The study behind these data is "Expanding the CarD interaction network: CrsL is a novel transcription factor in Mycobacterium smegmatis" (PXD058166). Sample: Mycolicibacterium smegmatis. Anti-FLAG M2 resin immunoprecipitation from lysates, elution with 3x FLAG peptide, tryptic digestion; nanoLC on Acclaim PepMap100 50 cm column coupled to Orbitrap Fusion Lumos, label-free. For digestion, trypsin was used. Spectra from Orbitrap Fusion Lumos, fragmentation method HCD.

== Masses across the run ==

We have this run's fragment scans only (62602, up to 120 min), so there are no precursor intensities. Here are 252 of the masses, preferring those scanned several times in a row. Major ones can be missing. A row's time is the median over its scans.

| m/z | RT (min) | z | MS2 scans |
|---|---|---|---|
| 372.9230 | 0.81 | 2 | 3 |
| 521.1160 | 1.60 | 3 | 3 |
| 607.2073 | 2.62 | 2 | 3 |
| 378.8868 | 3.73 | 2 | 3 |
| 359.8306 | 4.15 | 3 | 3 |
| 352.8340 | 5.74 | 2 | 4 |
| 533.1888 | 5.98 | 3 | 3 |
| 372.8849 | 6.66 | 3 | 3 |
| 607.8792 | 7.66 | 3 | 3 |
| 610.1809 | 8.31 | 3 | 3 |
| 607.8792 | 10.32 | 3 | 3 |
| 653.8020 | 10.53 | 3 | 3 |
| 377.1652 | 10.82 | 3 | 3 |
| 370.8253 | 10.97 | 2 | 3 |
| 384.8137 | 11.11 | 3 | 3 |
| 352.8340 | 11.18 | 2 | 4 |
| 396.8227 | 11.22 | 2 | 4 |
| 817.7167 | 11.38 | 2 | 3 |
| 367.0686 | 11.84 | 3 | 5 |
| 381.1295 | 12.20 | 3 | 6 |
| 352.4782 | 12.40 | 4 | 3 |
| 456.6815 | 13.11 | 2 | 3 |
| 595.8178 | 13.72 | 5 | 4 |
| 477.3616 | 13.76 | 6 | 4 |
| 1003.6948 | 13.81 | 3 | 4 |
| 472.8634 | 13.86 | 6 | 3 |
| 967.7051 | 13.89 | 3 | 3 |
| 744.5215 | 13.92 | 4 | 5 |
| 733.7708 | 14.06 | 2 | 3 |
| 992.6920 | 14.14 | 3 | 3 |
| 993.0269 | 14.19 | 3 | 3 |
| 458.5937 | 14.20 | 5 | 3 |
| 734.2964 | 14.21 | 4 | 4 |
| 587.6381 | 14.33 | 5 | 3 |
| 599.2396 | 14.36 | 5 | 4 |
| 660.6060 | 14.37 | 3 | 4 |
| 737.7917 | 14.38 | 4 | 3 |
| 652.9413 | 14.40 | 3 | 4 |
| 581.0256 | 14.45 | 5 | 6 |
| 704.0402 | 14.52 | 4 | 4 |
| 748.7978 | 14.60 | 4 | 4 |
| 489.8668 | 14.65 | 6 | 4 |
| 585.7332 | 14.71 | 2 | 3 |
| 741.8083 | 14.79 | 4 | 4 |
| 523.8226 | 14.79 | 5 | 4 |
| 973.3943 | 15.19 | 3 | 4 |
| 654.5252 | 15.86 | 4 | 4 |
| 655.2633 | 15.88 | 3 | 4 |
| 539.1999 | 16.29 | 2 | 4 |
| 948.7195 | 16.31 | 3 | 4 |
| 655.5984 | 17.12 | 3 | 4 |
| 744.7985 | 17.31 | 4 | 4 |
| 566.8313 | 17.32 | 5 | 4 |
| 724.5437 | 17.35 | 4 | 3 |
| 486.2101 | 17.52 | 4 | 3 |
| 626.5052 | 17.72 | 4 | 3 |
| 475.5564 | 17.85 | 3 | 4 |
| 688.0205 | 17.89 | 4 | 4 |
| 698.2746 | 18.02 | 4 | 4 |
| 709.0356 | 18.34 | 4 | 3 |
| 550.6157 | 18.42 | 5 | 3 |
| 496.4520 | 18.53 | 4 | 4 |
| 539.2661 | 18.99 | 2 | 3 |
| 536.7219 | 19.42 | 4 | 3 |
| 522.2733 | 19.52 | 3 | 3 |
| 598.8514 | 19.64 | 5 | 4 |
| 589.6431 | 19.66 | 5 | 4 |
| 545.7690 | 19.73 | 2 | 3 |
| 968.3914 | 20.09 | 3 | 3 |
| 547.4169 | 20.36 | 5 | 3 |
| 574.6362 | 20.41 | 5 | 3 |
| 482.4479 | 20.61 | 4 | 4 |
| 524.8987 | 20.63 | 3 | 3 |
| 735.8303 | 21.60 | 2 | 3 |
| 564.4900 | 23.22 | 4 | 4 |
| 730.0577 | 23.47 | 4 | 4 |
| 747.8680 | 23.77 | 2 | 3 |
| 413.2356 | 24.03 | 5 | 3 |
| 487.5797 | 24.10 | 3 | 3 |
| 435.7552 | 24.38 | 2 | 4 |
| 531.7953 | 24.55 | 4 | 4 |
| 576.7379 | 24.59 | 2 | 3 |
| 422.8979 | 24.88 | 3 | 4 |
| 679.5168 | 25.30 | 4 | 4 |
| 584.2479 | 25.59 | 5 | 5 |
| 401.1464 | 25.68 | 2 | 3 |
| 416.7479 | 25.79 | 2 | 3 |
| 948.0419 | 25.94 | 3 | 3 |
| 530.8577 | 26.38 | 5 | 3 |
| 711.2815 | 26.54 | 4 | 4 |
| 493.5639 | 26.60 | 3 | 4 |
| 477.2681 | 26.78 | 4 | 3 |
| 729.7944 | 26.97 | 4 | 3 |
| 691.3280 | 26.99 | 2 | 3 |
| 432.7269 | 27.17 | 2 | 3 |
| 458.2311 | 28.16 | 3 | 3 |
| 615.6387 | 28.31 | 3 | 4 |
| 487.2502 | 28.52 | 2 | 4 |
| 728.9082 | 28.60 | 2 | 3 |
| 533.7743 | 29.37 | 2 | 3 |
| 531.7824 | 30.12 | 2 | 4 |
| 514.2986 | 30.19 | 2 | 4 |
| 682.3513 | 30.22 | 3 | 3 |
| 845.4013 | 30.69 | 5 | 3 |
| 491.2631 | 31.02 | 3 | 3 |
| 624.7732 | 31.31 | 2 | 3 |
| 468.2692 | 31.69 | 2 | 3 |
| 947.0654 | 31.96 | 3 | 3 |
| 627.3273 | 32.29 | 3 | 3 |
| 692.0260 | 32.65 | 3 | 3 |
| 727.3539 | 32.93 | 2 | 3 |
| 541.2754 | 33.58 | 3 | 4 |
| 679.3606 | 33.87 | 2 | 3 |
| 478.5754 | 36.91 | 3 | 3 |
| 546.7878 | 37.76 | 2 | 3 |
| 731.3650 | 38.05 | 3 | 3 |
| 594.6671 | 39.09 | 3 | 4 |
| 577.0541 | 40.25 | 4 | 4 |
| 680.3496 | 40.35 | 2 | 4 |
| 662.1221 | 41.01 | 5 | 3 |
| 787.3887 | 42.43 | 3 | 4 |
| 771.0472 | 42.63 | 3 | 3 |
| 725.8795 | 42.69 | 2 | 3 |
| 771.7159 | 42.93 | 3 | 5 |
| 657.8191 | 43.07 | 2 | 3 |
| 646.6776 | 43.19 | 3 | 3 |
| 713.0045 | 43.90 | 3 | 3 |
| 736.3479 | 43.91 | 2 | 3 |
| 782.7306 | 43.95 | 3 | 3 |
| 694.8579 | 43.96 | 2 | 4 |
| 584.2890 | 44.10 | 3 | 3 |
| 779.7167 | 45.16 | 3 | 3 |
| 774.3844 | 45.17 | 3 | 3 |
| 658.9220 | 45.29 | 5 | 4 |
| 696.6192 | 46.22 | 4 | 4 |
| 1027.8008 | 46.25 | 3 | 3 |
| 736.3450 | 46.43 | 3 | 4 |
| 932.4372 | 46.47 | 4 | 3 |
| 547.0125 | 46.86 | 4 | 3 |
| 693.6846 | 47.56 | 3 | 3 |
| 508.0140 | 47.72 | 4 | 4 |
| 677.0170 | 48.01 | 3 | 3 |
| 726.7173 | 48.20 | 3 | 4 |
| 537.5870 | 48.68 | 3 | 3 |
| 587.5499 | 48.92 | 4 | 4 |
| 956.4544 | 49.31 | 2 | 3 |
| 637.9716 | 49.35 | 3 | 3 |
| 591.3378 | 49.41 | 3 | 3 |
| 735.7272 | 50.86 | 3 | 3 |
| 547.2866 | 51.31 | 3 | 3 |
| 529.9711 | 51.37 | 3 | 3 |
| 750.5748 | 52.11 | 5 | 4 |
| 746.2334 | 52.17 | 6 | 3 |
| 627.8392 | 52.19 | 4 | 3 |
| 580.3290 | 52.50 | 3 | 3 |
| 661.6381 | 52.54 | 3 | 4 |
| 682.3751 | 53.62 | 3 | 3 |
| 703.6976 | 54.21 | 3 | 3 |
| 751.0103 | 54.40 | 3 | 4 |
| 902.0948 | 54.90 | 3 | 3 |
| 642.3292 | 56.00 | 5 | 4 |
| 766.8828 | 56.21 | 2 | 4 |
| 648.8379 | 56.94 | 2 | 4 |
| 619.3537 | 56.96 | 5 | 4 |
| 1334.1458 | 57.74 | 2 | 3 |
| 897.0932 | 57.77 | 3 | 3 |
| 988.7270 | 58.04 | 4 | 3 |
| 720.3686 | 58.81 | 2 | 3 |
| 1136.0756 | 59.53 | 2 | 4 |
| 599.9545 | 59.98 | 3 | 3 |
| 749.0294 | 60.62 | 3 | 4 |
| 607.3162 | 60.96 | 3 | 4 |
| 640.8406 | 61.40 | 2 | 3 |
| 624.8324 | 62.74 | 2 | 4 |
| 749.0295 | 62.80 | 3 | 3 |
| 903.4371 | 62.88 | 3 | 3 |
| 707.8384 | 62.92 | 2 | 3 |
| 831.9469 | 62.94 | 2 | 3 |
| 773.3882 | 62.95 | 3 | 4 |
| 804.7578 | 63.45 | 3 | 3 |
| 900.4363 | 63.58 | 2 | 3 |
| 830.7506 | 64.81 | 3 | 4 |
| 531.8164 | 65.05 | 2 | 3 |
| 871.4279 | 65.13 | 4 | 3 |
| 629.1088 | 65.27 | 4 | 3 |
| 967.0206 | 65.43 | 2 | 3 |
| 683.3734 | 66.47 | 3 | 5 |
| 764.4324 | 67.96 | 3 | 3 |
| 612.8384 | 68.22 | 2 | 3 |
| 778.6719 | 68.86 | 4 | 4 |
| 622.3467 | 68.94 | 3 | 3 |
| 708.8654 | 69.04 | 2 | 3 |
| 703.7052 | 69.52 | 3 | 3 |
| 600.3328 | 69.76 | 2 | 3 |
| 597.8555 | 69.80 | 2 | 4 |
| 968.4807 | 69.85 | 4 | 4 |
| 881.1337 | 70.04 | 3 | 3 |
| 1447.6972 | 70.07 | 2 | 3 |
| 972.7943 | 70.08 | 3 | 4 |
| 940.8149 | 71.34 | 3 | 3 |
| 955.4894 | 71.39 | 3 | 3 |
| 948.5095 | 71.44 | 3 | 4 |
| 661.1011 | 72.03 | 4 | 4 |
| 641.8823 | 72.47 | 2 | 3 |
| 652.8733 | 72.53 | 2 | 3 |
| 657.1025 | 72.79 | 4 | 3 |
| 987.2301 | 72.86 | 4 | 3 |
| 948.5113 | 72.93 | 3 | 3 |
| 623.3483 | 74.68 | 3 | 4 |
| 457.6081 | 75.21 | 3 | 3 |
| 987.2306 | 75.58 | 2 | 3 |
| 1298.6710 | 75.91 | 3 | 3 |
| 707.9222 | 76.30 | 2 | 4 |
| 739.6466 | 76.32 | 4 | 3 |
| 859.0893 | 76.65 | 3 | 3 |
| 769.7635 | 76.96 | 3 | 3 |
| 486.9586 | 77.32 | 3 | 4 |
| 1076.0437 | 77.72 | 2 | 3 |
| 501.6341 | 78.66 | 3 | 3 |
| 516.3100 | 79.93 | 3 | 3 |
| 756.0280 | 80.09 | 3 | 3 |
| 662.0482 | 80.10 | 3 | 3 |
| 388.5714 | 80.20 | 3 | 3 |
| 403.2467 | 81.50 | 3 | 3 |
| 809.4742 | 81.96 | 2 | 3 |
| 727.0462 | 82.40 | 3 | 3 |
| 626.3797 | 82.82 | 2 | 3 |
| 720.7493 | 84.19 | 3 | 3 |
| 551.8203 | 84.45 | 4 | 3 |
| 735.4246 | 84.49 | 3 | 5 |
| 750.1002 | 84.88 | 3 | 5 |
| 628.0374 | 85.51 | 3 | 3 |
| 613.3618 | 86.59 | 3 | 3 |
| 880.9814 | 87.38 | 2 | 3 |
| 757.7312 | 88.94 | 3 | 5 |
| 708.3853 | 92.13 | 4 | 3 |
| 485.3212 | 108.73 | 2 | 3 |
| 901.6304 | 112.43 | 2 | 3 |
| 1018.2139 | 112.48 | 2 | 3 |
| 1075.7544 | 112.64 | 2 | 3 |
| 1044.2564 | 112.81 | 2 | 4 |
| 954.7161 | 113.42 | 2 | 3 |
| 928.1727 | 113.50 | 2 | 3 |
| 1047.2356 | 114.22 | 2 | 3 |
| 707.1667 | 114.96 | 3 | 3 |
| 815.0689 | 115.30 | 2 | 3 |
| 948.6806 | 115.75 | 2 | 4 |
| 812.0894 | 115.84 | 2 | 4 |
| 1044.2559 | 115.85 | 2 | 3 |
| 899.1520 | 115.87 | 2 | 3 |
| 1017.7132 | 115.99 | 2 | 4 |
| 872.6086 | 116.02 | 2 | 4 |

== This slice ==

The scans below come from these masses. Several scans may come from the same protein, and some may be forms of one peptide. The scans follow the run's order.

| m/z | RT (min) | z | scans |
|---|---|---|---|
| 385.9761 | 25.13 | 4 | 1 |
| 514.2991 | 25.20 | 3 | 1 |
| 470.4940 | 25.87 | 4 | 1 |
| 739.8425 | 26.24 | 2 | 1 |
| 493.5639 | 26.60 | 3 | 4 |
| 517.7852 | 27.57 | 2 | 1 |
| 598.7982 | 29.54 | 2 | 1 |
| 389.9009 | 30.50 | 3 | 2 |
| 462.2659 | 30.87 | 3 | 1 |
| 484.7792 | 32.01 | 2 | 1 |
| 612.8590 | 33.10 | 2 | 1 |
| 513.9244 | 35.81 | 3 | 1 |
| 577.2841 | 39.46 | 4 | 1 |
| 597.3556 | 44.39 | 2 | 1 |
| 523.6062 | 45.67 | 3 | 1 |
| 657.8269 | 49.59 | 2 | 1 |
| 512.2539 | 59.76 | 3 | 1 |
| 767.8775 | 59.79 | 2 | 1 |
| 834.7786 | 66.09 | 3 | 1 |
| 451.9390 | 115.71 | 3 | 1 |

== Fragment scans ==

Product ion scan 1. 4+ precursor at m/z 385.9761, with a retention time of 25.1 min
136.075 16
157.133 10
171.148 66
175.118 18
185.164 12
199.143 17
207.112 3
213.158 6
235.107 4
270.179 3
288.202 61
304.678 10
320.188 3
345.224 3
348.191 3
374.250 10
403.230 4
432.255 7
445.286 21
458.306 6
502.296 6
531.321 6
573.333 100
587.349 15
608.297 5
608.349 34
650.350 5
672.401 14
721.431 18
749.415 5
Best hit: ASSKYALVIYAAKR
Conf.: 90%
Other contenders: none close
From: DNA-directed RNA polymerase subunit omega (rpoZ, A0QWT1)
Ion assignments:
| m/z | ion |
|---|---|
| 136.08 | Imm-Y |
| 175.12 | y1 |
| 304.68 | y5^2 |
| 348.19 | int YAL |
| 374.25 | y3 |
| 445.29 | y4 |
| 608.30 | b6 |
| 608.35 | y5 |
| 721.43 | y6 |

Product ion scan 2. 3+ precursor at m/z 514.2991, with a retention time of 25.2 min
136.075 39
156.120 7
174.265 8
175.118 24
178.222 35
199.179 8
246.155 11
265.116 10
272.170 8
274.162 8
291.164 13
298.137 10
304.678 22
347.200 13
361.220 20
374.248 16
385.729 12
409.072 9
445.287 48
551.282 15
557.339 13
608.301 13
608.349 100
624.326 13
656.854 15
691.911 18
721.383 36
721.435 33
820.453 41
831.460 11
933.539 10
Same neutral mass as scan 1, in a different charge state and at about the same time. Recurring here: that scan's b6, y1, y3, y4, y5, y5^2 and y6.
Best hit: ASSKYALVIYAAKR
Conf.: 99%
Other contenders: none close
From: DNA-directed RNA polymerase subunit omega (rpoZ, A0QWT1)
Ion assignments:
| m/z | ion |
|---|---|
| 136.08 | Imm-Y |
| 175.12 | y1 |
| 304.68 | y5^2 |
| 361.22 | y6^2 |
| 374.25 | y3 |
| 445.29 | y4 |
| 608.30 | b6 |
| 608.35 | y5 |
| 691.91 | y12^2 |
| 721.38 | b7 |
| 721.44 | y6 |
| 820.45 | b8 |
| 933.54 | b9 |

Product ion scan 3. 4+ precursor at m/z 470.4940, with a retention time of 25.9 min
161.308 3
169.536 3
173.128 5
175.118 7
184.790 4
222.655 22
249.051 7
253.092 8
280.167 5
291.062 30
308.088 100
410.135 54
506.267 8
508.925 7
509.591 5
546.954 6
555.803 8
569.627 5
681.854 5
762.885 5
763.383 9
Best hit: GPSLYNHVHSLDDLRR
Conf.: 90%
Other contenders: none close
From: Transcriptional regulator, TetR family protein (MSMEG_1397, A0QS95)
Ion assignments:
| m/z | ion |
|---|---|
| 175.12 | y1 |
| 222.66 | y3^2 |
| 280.17 | y4^2 |
| 506.27 | y8^2 |
| 508.93 | y12^3 |
| 555.80 | y9^2 |
| 762.89 | y12^2 |

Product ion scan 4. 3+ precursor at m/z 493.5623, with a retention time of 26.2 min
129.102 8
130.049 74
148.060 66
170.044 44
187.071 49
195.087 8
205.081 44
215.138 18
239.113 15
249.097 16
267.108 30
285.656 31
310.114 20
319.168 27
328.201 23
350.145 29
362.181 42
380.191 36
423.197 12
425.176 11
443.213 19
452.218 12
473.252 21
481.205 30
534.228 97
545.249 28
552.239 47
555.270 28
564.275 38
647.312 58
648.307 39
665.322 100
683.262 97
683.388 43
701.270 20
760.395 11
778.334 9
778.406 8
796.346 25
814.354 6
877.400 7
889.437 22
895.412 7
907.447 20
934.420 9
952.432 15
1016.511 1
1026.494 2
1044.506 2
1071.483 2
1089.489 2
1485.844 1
Best hit: EIHGDLLEHTEGE
Conf.: 90%
Other contenders: EHIGDLLEHTEGE (5%)
From: DNA-directed RNA polymerase subunit omega (rpoZ, A0QWT1)
Ion assignments, assuming the first:
| m/z | ion |
|---|---|
| 130.05 | y1-18 |
| 148.06 | y1 |
| 187.07 | y2-18 |
| 195.09 | int HG |
| 205.08 | y2 |
| 215.14 | a2 |
| 239.11 | int HT |
| 249.10 | int EH-18 |
| 267.11 | int EH |
| 310.11 | int HGD |
| 362.18 | b3-18 |
| 380.19 | b3 |
| 423.20 | int IHGD |
| 425.18 | int HTEG |
| 534.23 | b5-18 |
| 552.24 | b5 |
| 564.28 | b10-18^2 |
| 647.31 | b6-18 |
| 665.32 | b6 |
| 683.26 | y6-18 |
| 701.27 | y6 |
| 760.40 | b7-18 |
| 778.41 | b7 |
| 796.35 | y7-18 |
| 814.35 | y7 |
| 889.44 | b8-18 |
| 907.45 | b8 |
| 1016.51 | a9 |
| 1026.49 | b9-18 |
| 1044.51 | b9 |

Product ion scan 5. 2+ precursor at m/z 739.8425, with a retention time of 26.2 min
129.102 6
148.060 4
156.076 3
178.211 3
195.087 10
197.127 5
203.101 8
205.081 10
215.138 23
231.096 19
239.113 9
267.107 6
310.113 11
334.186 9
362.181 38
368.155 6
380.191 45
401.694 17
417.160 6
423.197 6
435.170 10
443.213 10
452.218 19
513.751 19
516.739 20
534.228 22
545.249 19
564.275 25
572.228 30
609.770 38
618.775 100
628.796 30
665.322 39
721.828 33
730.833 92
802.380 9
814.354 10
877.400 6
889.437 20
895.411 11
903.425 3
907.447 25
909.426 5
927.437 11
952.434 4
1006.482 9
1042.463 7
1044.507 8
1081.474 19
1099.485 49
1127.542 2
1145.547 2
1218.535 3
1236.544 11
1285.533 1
Same neutral mass as scan 4, at another charge and at about the same time. The peaks in common include that scan's b3, b6, b8, b9, y1, y2 and y7.
Best hit: EIHGDLLEHTEGE
Conf.: 99%
Other contenders: none close
From: DNA-directed RNA polymerase subunit omega (rpoZ, A0QWT1)
Ion assignments:
| m/z | ion |
|---|---|
| 148.06 | y1 |
| 195.09 | int HG |
| 203.10 | int TE-28 |
| 205.08 | y2 |
| 215.14 | a2 |
| 231.10 | int TE |
| 239.11 | int HT |
| 267.11 | int EH |
| 310.11 | int HGD |
| 362.18 | b3-18 |
| 368.16 | int EHT |
| 380.19 | b3 |
| 417.16 | y4-18 |
| 423.20 | int IHGD |
| 435.17 | y4 |
| 513.75 | b9-18^2 |
| 534.23 | b5-18 |
| 564.28 | b10-18^2 |
| 572.23 | y5 |
| 609.77 | y11-18^2 |
| 618.78 | y11^2 |
| 628.80 | b11-18^2 |
| 665.32 | b6 |
| 730.83 | precursor-18^2 |
| 814.35 | y7 |
| 889.44 | b8-18 |
| 907.45 | b8 |
| 909.43 | y8-18 |
| 927.44 | y8 |
| 1042.46 | y9 |
| 1044.51 | b9 |
| 1081.47 | y10-18 |
| 1099.49 | y10 |
| 1127.54 | b10-18 |
| 1145.55 | b10 |
| 1218.54 | y11-18 |
| 1236.54 | y11 |

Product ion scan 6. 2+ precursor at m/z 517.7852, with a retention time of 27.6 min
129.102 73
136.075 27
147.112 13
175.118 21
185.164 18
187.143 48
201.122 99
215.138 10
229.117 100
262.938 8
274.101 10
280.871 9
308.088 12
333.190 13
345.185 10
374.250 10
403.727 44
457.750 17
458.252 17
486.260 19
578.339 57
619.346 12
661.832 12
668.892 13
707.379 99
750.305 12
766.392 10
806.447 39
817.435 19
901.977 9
Best hit: DLVEGFAKR
Conf.: 98%
Other contenders: none close
From: O-antigen export system, permease protein (MSMEG_6369, A0R5Z3)
Ion assignments:
| m/z | ion |
|---|---|
| 175.12 | y1 |
| 201.12 | a2 |
| 229.12 | b2 |
| 345.19 | y6-18^2 |
| 374.25 | y3 |
| 403.73 | y7^2 |
| 578.34 | y5 |
| 707.38 | y6 |
| 806.45 | y7 |

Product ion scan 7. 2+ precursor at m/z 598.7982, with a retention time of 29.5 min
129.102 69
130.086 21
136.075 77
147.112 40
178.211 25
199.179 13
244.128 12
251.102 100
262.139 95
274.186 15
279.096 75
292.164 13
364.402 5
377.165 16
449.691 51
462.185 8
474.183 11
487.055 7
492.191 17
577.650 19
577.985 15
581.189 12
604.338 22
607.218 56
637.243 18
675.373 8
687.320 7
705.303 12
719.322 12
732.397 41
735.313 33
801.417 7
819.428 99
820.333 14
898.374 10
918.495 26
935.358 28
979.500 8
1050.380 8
Best hit: DYVSGATSQLR
Conf.: 99%
Other contenders: none close
From: Sec-independent protein translocase protein TatB (tatB, A0R2D1)
Ion assignments:
| m/z | ion |
|---|---|
| 136.08 | Imm-Y |
| 244.13 | int VSG |
| 251.10 | a2 |
| 279.10 | b2 |
| 604.34 | y5 |
| 675.37 | y6 |
| 732.40 | y7 |
| 801.42 | y8-18 |
| 819.43 | y8 |
| 918.50 | y9 |

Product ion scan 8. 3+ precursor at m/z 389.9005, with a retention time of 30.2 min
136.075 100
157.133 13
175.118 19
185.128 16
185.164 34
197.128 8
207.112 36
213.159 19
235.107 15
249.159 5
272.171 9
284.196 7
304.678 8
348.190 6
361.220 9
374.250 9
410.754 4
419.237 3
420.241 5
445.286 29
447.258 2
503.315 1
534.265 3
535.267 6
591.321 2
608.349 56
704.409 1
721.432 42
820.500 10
Compared with scan 1, this peptide measures about 373.20 Da lighter. Recurring here: scan 1's y1, y3, y4, y5, y5^2 and y6. Moved by the same mass: scan 1's b6 to 235.11 (b2 here).
Best hit: YALVIYAAKR
Conf.: 99%
Other contenders: none close
From: DNA-directed RNA polymerase subunit omega (rpoZ, A0QWT1)
Ion assignments:
| m/z | ion |
|---|---|
| 136.08 | Imm-Y |
| 157.13 | int AL-28 |
| 175.12 | y1 |
| 185.13 | int AL |
| 185.16 | int LV-28 |
| 207.11 | a2 |
| 213.16 | int LV |
| 235.11 | b2 |
| 284.20 | int ALV |
| 304.68 | y5^2 |
| 348.19 | b3 |
| 361.22 | y6^2 |
| 374.25 | y3 |
| 410.75 | y7^2 |
| 445.29 | y4 |
| 447.26 | b4 |
| 591.32 | y5-17 |
| 608.35 | y5 |
| 704.41 | y6-17 |
| 721.43 | y6 |
| 820.50 | y7 |

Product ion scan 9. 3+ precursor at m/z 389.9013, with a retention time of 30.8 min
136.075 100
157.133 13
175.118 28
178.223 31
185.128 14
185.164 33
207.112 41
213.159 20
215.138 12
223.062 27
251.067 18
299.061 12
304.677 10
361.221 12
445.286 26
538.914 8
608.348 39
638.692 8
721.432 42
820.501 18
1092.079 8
Same precursor as scan 8. Recurring here: that scan's y1, y4, y5, y5^2, y6, y6^2 and y7.
Best hit: YALVIYAAKR
Conf.: 99%
Other contenders: none close
From: DNA-directed RNA polymerase subunit omega (rpoZ, A0QWT1)
Ion assignments:
| m/z | ion |
|---|---|
| 136.08 | Imm-Y |
| 157.13 | int AL-28 |
| 175.12 | y1 |
| 185.13 | int AL |
| 185.16 | int LV-28 |
| 207.11 | a2 |
| 213.16 | int LV |
| 304.68 | y5^2 |
| 361.22 | y6^2 |
| 445.29 | y4 |
| 608.35 | y5 |
| 721.43 | y6 |
| 820.50 | y7 |

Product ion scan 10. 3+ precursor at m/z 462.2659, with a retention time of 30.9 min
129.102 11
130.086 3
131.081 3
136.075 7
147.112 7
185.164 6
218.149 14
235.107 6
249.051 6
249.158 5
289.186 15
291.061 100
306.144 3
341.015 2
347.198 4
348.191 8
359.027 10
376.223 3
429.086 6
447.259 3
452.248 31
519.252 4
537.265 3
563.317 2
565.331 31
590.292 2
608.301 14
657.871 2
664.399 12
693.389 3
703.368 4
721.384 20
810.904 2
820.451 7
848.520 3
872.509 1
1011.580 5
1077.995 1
Against scan 1, this peptide measures about 156.10 Da lighter. Recurring here: that scan's b6. Shifted by that mass: scan 1's y3 to 218.15 (y2 here), y4 to 289.19 (y3 here), y5 to 452.25 (y4 here), y6 to 565.33 (y5 here).
Best hit: ASSKYALVIYAAK
Conf.: 99%
Other contenders: none close
From: DNA-directed RNA polymerase subunit omega (rpoZ, A0QWT1)
Ion assignments:
| m/z | ion |
|---|---|
| 129.10 | y1-18 |
| 130.09 | y1-17 |
| 131.08 | a2 |
| 136.08 | Imm-Y |
| 147.11 | y1 |
| 218.15 | y2 |
| 235.11 | int YA |
| 289.19 | y3 |
| 306.14 | int YAA |
| 348.19 | int YAL |
| 376.22 | int VIY |
| 447.26 | int YALV |
| 452.25 | y4 |
| 519.25 | b5-18 |
| 537.27 | b5 |
| 565.33 | y5 |
| 590.29 | b6-18 |
| 608.30 | b6 |
| 664.40 | y6 |
| 693.39 | a7 |
| 703.37 | b7-18 |
| 721.38 | b7 |
| 820.45 | b8 |
| 848.52 | y8 |
| 1011.58 | y9 |

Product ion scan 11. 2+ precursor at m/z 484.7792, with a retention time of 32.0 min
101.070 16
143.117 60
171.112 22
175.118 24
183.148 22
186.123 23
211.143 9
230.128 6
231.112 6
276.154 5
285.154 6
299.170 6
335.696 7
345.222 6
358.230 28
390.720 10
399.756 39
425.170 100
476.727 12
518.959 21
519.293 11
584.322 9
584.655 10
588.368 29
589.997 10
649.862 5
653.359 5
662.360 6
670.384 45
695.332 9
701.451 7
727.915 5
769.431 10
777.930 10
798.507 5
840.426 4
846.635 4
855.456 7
Best hit: IGQPDLLGR
Conf.: 98%
Other contenders: none close
From: PTS system, glucose-specific IIBC component (MSMEG_2116, A0QU86)
Ion assignments:
| m/z | ion |
|---|---|
| 101.07 | Imm-Q |
| 143.12 | a2 |
| 171.11 | b2 |
| 175.12 | y1 |
| 299.17 | b3 |
| 335.70 | y6^2 |
| 345.22 | y3 |
| 390.72 | y7-18^2 |
| 653.36 | y6-17 |
| 670.38 | y6 |
| 855.46 | y8 |

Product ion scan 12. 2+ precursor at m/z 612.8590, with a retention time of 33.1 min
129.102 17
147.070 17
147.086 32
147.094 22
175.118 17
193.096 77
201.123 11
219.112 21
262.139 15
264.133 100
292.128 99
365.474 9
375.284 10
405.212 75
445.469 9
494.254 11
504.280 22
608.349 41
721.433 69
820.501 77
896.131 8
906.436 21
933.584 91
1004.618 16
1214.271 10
Compared with scan 9, this peptide measures about 57.02 Da heavier. Recurring here: that scan's y1, y5, y6 and y7.
Best hit: (+57.02)-YALVIYAAKR
Conf.: 85%
Other contenders: none close
From: DNA-directed RNA polymerase subunit omega (rpoZ, A0QWT1)
Ion assignments:
| m/z | ion |
|---|---|
| 175.12 | y1 |
| 193.10 | a1 |
| 264.13 | a2 |
| 292.13 | b2 |
| 405.21 | b3 |
| 504.28 | b4 |
| 608.35 | y5 |
| 721.43 | y6 |
| 820.50 | y7 |
| 933.58 | y8 |
| 1004.62 | y9 |

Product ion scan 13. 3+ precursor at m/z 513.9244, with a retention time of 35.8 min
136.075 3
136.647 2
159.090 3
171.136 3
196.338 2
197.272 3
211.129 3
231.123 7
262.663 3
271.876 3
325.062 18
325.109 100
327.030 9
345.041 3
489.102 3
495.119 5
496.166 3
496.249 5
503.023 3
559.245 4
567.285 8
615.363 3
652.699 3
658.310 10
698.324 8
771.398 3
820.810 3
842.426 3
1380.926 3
Best hit: TRDDAVIAMASAYR
Conf.: 90%
Other contenders: none close
From: Transcriptional regulator, TetR family protein (MSMEG_1397, A0QS95)
Ion assignments:
| m/z | ion |
|---|---|
| 136.08 | Imm-Y |
| 496.25 | y4 |
| 559.25 | b5 |
| 567.29 | y5 |
| 658.31 | b6 |
| 698.32 | y6 |
| 771.40 | b7 |
| 842.43 | b8 |

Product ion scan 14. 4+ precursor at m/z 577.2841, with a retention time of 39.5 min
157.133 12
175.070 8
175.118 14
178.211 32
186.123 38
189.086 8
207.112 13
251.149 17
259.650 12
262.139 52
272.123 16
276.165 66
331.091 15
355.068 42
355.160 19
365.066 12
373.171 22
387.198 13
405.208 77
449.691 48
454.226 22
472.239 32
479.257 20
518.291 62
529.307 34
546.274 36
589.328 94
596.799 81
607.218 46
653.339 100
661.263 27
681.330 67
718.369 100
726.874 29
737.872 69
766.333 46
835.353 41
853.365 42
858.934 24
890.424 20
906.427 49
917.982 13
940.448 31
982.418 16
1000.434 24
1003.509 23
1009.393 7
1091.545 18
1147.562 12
Best hit: HLLDGDDSFLTGKFDDERPK at M+1
Conf.: 90%
Other contenders: none close
From: Sec-independent protein translocase protein TatB (tatB, A0R2D1)
Ion assignments:
| m/z | ion |
|---|---|
| 251.15 | b2 |
| 479.26 | b4 |
| 529.31 | y4 |
| 546.27 | y9^2 |
| 596.80 | y10^2 |
| 653.34 | y11^2 |
| 726.87 | y12^2 |
| 766.33 | b7 |
| 835.35 | b8-18 |
| 853.37 | b8 |
| 906.43 | y7 |
| 982.42 | b9-18 |
| 1000.43 | b9 |
| 1091.55 | y9 |

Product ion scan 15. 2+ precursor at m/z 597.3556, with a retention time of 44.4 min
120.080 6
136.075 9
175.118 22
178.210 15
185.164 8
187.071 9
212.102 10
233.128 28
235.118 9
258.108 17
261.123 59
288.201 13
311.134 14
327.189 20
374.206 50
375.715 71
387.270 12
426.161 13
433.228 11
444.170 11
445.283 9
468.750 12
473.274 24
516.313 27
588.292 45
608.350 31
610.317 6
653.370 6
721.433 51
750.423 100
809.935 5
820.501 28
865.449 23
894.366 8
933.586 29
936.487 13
Against scan 9, the neutral mass is about 26.01 Da heavier. Shared peaks include scan 9's y1, y4, y5, y6 and y7.
Best hit: (+26.02)-YALVIYAAKR
Conf.: 85%
Other contenders: none close
From: DNA-directed RNA polymerase subunit omega (rpoZ, A0QWT1)
Ion assignments:
| m/z | ion |
|---|---|
| 136.08 | Imm-Y |
| 175.12 | y1 |
| 233.13 | a2 |
| 261.12 | b2 |
| 374.21 | b3 |
| 445.28 | y4 |
| 473.27 | b4 |
| 608.35 | y5 |
| 721.43 | y6 |
| 820.50 | y7 |
| 933.59 | y8 |

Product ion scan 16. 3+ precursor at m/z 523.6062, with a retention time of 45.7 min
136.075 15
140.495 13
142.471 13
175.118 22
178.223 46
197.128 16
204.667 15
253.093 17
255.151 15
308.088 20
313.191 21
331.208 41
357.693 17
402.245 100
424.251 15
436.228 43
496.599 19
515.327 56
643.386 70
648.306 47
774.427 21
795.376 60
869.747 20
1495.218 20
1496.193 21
Best hit: HQAVPDFMQIAGVR
Conf.: 99%
Other contenders: none close
From: Branched-chain amino acid ABC transporter permease protein (MSMEI_2905, I7GA72)
Ion assignments:
| m/z | ion |
|---|---|
| 175.12 | y1 |
| 197.13 | int VP |
| 331.21 | y3 |
| 402.25 | y4 |
| 436.23 | b4 |
| 515.33 | y5 |
| 643.39 | y6 |
| 648.31 | b6 |
| 774.43 | y7 |
| 795.38 | b7 |

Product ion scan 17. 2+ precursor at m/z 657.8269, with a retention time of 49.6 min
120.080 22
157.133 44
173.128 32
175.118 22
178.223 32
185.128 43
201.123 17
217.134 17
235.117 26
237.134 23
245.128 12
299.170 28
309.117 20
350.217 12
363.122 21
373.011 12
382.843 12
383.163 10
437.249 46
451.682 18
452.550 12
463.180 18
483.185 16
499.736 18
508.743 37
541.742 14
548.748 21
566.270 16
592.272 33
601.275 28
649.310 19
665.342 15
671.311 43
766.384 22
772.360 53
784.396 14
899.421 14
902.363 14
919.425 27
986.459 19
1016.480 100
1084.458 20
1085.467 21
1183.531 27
Best hit: ALNPFTGEFYR
Conf.: 99%
Other contenders: none close
From: Hydrogen:quinone oxidoreductase (MSMEI_2652, I7FC61)
Ion assignments:
| m/z | ion |
|---|---|
| 120.08 | Imm-F |
| 157.13 | a2 |
| 175.12 | y1 |
| 185.13 | b2 |
| 217.13 | int PF-28 |
| 245.13 | int PF |
| 299.17 | b3 |
| 499.74 | y8-18^2 |
| 508.74 | y8^2 |
| 649.31 | precursor-17^2 |
| 671.31 | y5 |
| 772.36 | y6 |
| 919.43 | y7 |
| 1016.48 | y8 |

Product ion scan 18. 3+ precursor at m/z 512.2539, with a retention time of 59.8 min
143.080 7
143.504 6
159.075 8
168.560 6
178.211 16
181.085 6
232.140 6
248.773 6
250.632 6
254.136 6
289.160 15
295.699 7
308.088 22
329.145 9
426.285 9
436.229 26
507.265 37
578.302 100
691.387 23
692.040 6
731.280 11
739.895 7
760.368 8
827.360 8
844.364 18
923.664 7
Best hit: ADSEAEQLIAAFGGR
Conf.: 99%
Other contenders: none close
From: PTS system, glucose-specific IIBC component (MSMEG_2116, A0QU86)
Ion assignments:
| m/z | ion |
|---|---|
| 143.08 | int AA |
| 159.08 | a2 |
| 232.14 | y2 |
| 254.14 | y5^2 |
| 289.16 | y3 |
| 329.15 | int AEQ |
| 436.23 | y4 |
| 507.27 | y5 |
| 578.30 | y6 |
| 691.39 | y7 |
| 731.28 | b7 |
| 844.36 | b8 |

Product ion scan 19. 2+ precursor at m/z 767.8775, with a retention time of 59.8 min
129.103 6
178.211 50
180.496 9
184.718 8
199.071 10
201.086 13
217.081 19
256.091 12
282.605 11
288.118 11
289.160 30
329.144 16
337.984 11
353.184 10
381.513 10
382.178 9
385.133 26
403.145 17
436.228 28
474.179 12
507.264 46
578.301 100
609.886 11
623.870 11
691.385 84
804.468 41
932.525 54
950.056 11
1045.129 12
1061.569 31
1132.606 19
The same neutral mass as scan 18, at another charge and at about the same time. The peaks in common include that scan's y3, y4, y5, y6 and y7.
Best hit: ADSEAEQLIAAFGGR
Conf.: 99%
Other contenders: none close
From: PTS system, glucose-specific IIBC component (MSMEG_2116, A0QU86)
Ion assignments:
| m/z | ion |
|---|---|
| 199.07 | int SE-18 |
| 201.09 | int EA |
| 217.08 | int SE |
| 256.09 | b3-18 |
| 288.12 | int SEA |
| 289.16 | y3 |
| 329.14 | int AEQ |
| 385.13 | b4-18 |
| 403.15 | b4 |
| 436.23 | y4 |
| 474.18 | b5 |
| 507.26 | y5 |
| 578.30 | y6 |
| 691.39 | y7 |
| 804.47 | y8 |
| 932.53 | y9 |
| 1061.57 | y10 |
| 1132.61 | y11 |

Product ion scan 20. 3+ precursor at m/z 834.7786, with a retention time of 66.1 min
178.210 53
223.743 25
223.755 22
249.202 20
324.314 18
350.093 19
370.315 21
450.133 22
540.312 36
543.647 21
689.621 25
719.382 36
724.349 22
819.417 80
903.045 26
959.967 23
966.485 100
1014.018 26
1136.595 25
Best hit: ALGAAGVLEVGNSVQAVFGTNSEALK
Conf.: 60%
Other contenders: none close
From: PTS system, glucose-specific IIBC component (MSMEG_2116, A0QU86), if the peptide is right
Ion assignments:
| m/z | ion |
|---|---|
| 540.31 | b7 |
| 819.42 | y8 |
| 966.49 | y9 |
| 1136.60 | y11 |

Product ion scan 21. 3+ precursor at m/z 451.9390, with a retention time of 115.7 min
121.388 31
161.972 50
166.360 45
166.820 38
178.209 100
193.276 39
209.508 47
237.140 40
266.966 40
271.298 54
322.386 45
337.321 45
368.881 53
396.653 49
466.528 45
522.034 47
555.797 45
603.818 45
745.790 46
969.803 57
Best hit: not identified

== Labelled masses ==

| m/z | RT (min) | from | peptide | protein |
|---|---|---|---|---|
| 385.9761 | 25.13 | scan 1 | ASSKYALVIYAAKR | rpoZ |
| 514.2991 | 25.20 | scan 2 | ASSKYALVIYAAKR | rpoZ |
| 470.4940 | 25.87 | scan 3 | GPSLYNHVHSLDDLRR | Transcriptional regulator, TetR family protein (A0QS95) |
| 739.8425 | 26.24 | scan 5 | EIHGDLLEHTEGE | rpoZ |
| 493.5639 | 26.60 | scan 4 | EIHGDLLEHTEGE | rpoZ |
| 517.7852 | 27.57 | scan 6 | DLVEGFAKR | O-antigen export system, permease protein (A0R5Z3) |
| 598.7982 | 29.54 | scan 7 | DYVSGATSQLR | tatB |
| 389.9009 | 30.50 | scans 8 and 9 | YALVIYAAKR | rpoZ |
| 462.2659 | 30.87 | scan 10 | ASSKYALVIYAAK | rpoZ |
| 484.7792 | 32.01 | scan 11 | IGQPDLLGR | PTS system, glucose-specific IIBC component (A0QU86) |
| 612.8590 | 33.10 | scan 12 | (+57.02)-YALVIYAAKR | rpoZ |
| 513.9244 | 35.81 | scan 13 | TRDDAVIAMASAYR | Transcriptional regulator, TetR family protein (A0QS95) |
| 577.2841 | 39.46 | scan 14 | HLLDGDDSFLTGKFDDERPK at M+1 | tatB |
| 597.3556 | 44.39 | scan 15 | (+26.02)-YALVIYAAKR | rpoZ |
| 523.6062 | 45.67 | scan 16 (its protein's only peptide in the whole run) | HQAVPDFMQIAGVR | Branched-chain amino acid ABC transporter permease protein (I7GA72) (rests on one peptide) |
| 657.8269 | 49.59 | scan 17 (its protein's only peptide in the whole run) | ALNPFTGEFYR | Hydrogen:quinone oxidoreductase (I7FC61) (rests on one peptide) |
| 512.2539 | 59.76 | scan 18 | ADSEAEQLIAAFGGR | PTS system, glucose-specific IIBC component (A0QU86) |
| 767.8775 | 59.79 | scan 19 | ADSEAEQLIAAFGGR | PTS system, glucose-specific IIBC component (A0QU86) |
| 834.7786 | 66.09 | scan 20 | ALGAAGVLEVGNSVQAVFGTNSEALK (uncertain) | PTS system, glucose-specific IIBC component (A0QU86), if the peptide is right |
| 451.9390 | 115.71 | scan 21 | unlabelled | - |

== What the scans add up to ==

- Scans 1, 2, 4, 5, 8, 9, 10, 12 and 15: 4 peptides of DNA-directed RNA polymerase subunit omega (rpoZ, A0QWT1). These scans cover residues 44-57 and 95-107 of its 107 residues.
- Scans 3 and 13: 2 peptides of Transcriptional regulator, TetR family protein (MSMEG_1397, A0QS95). These scans cover residues 43-58 and 80-93 of its 191 residues.
- Scans 7 and 14: 2 peptides of Sec-independent protein translocase protein TatB (tatB, A0R2D1). These scans cover residues 42-52 and 84-103 of its 132 residues.
- Scans 11, 18 and 19: 2 peptides of PTS system, glucose-specific IIBC component (MSMEG_2116, A0QU86). These scans cover residues 47-55 and 451-465 of its 527 residues. Scan 20 may belong here too.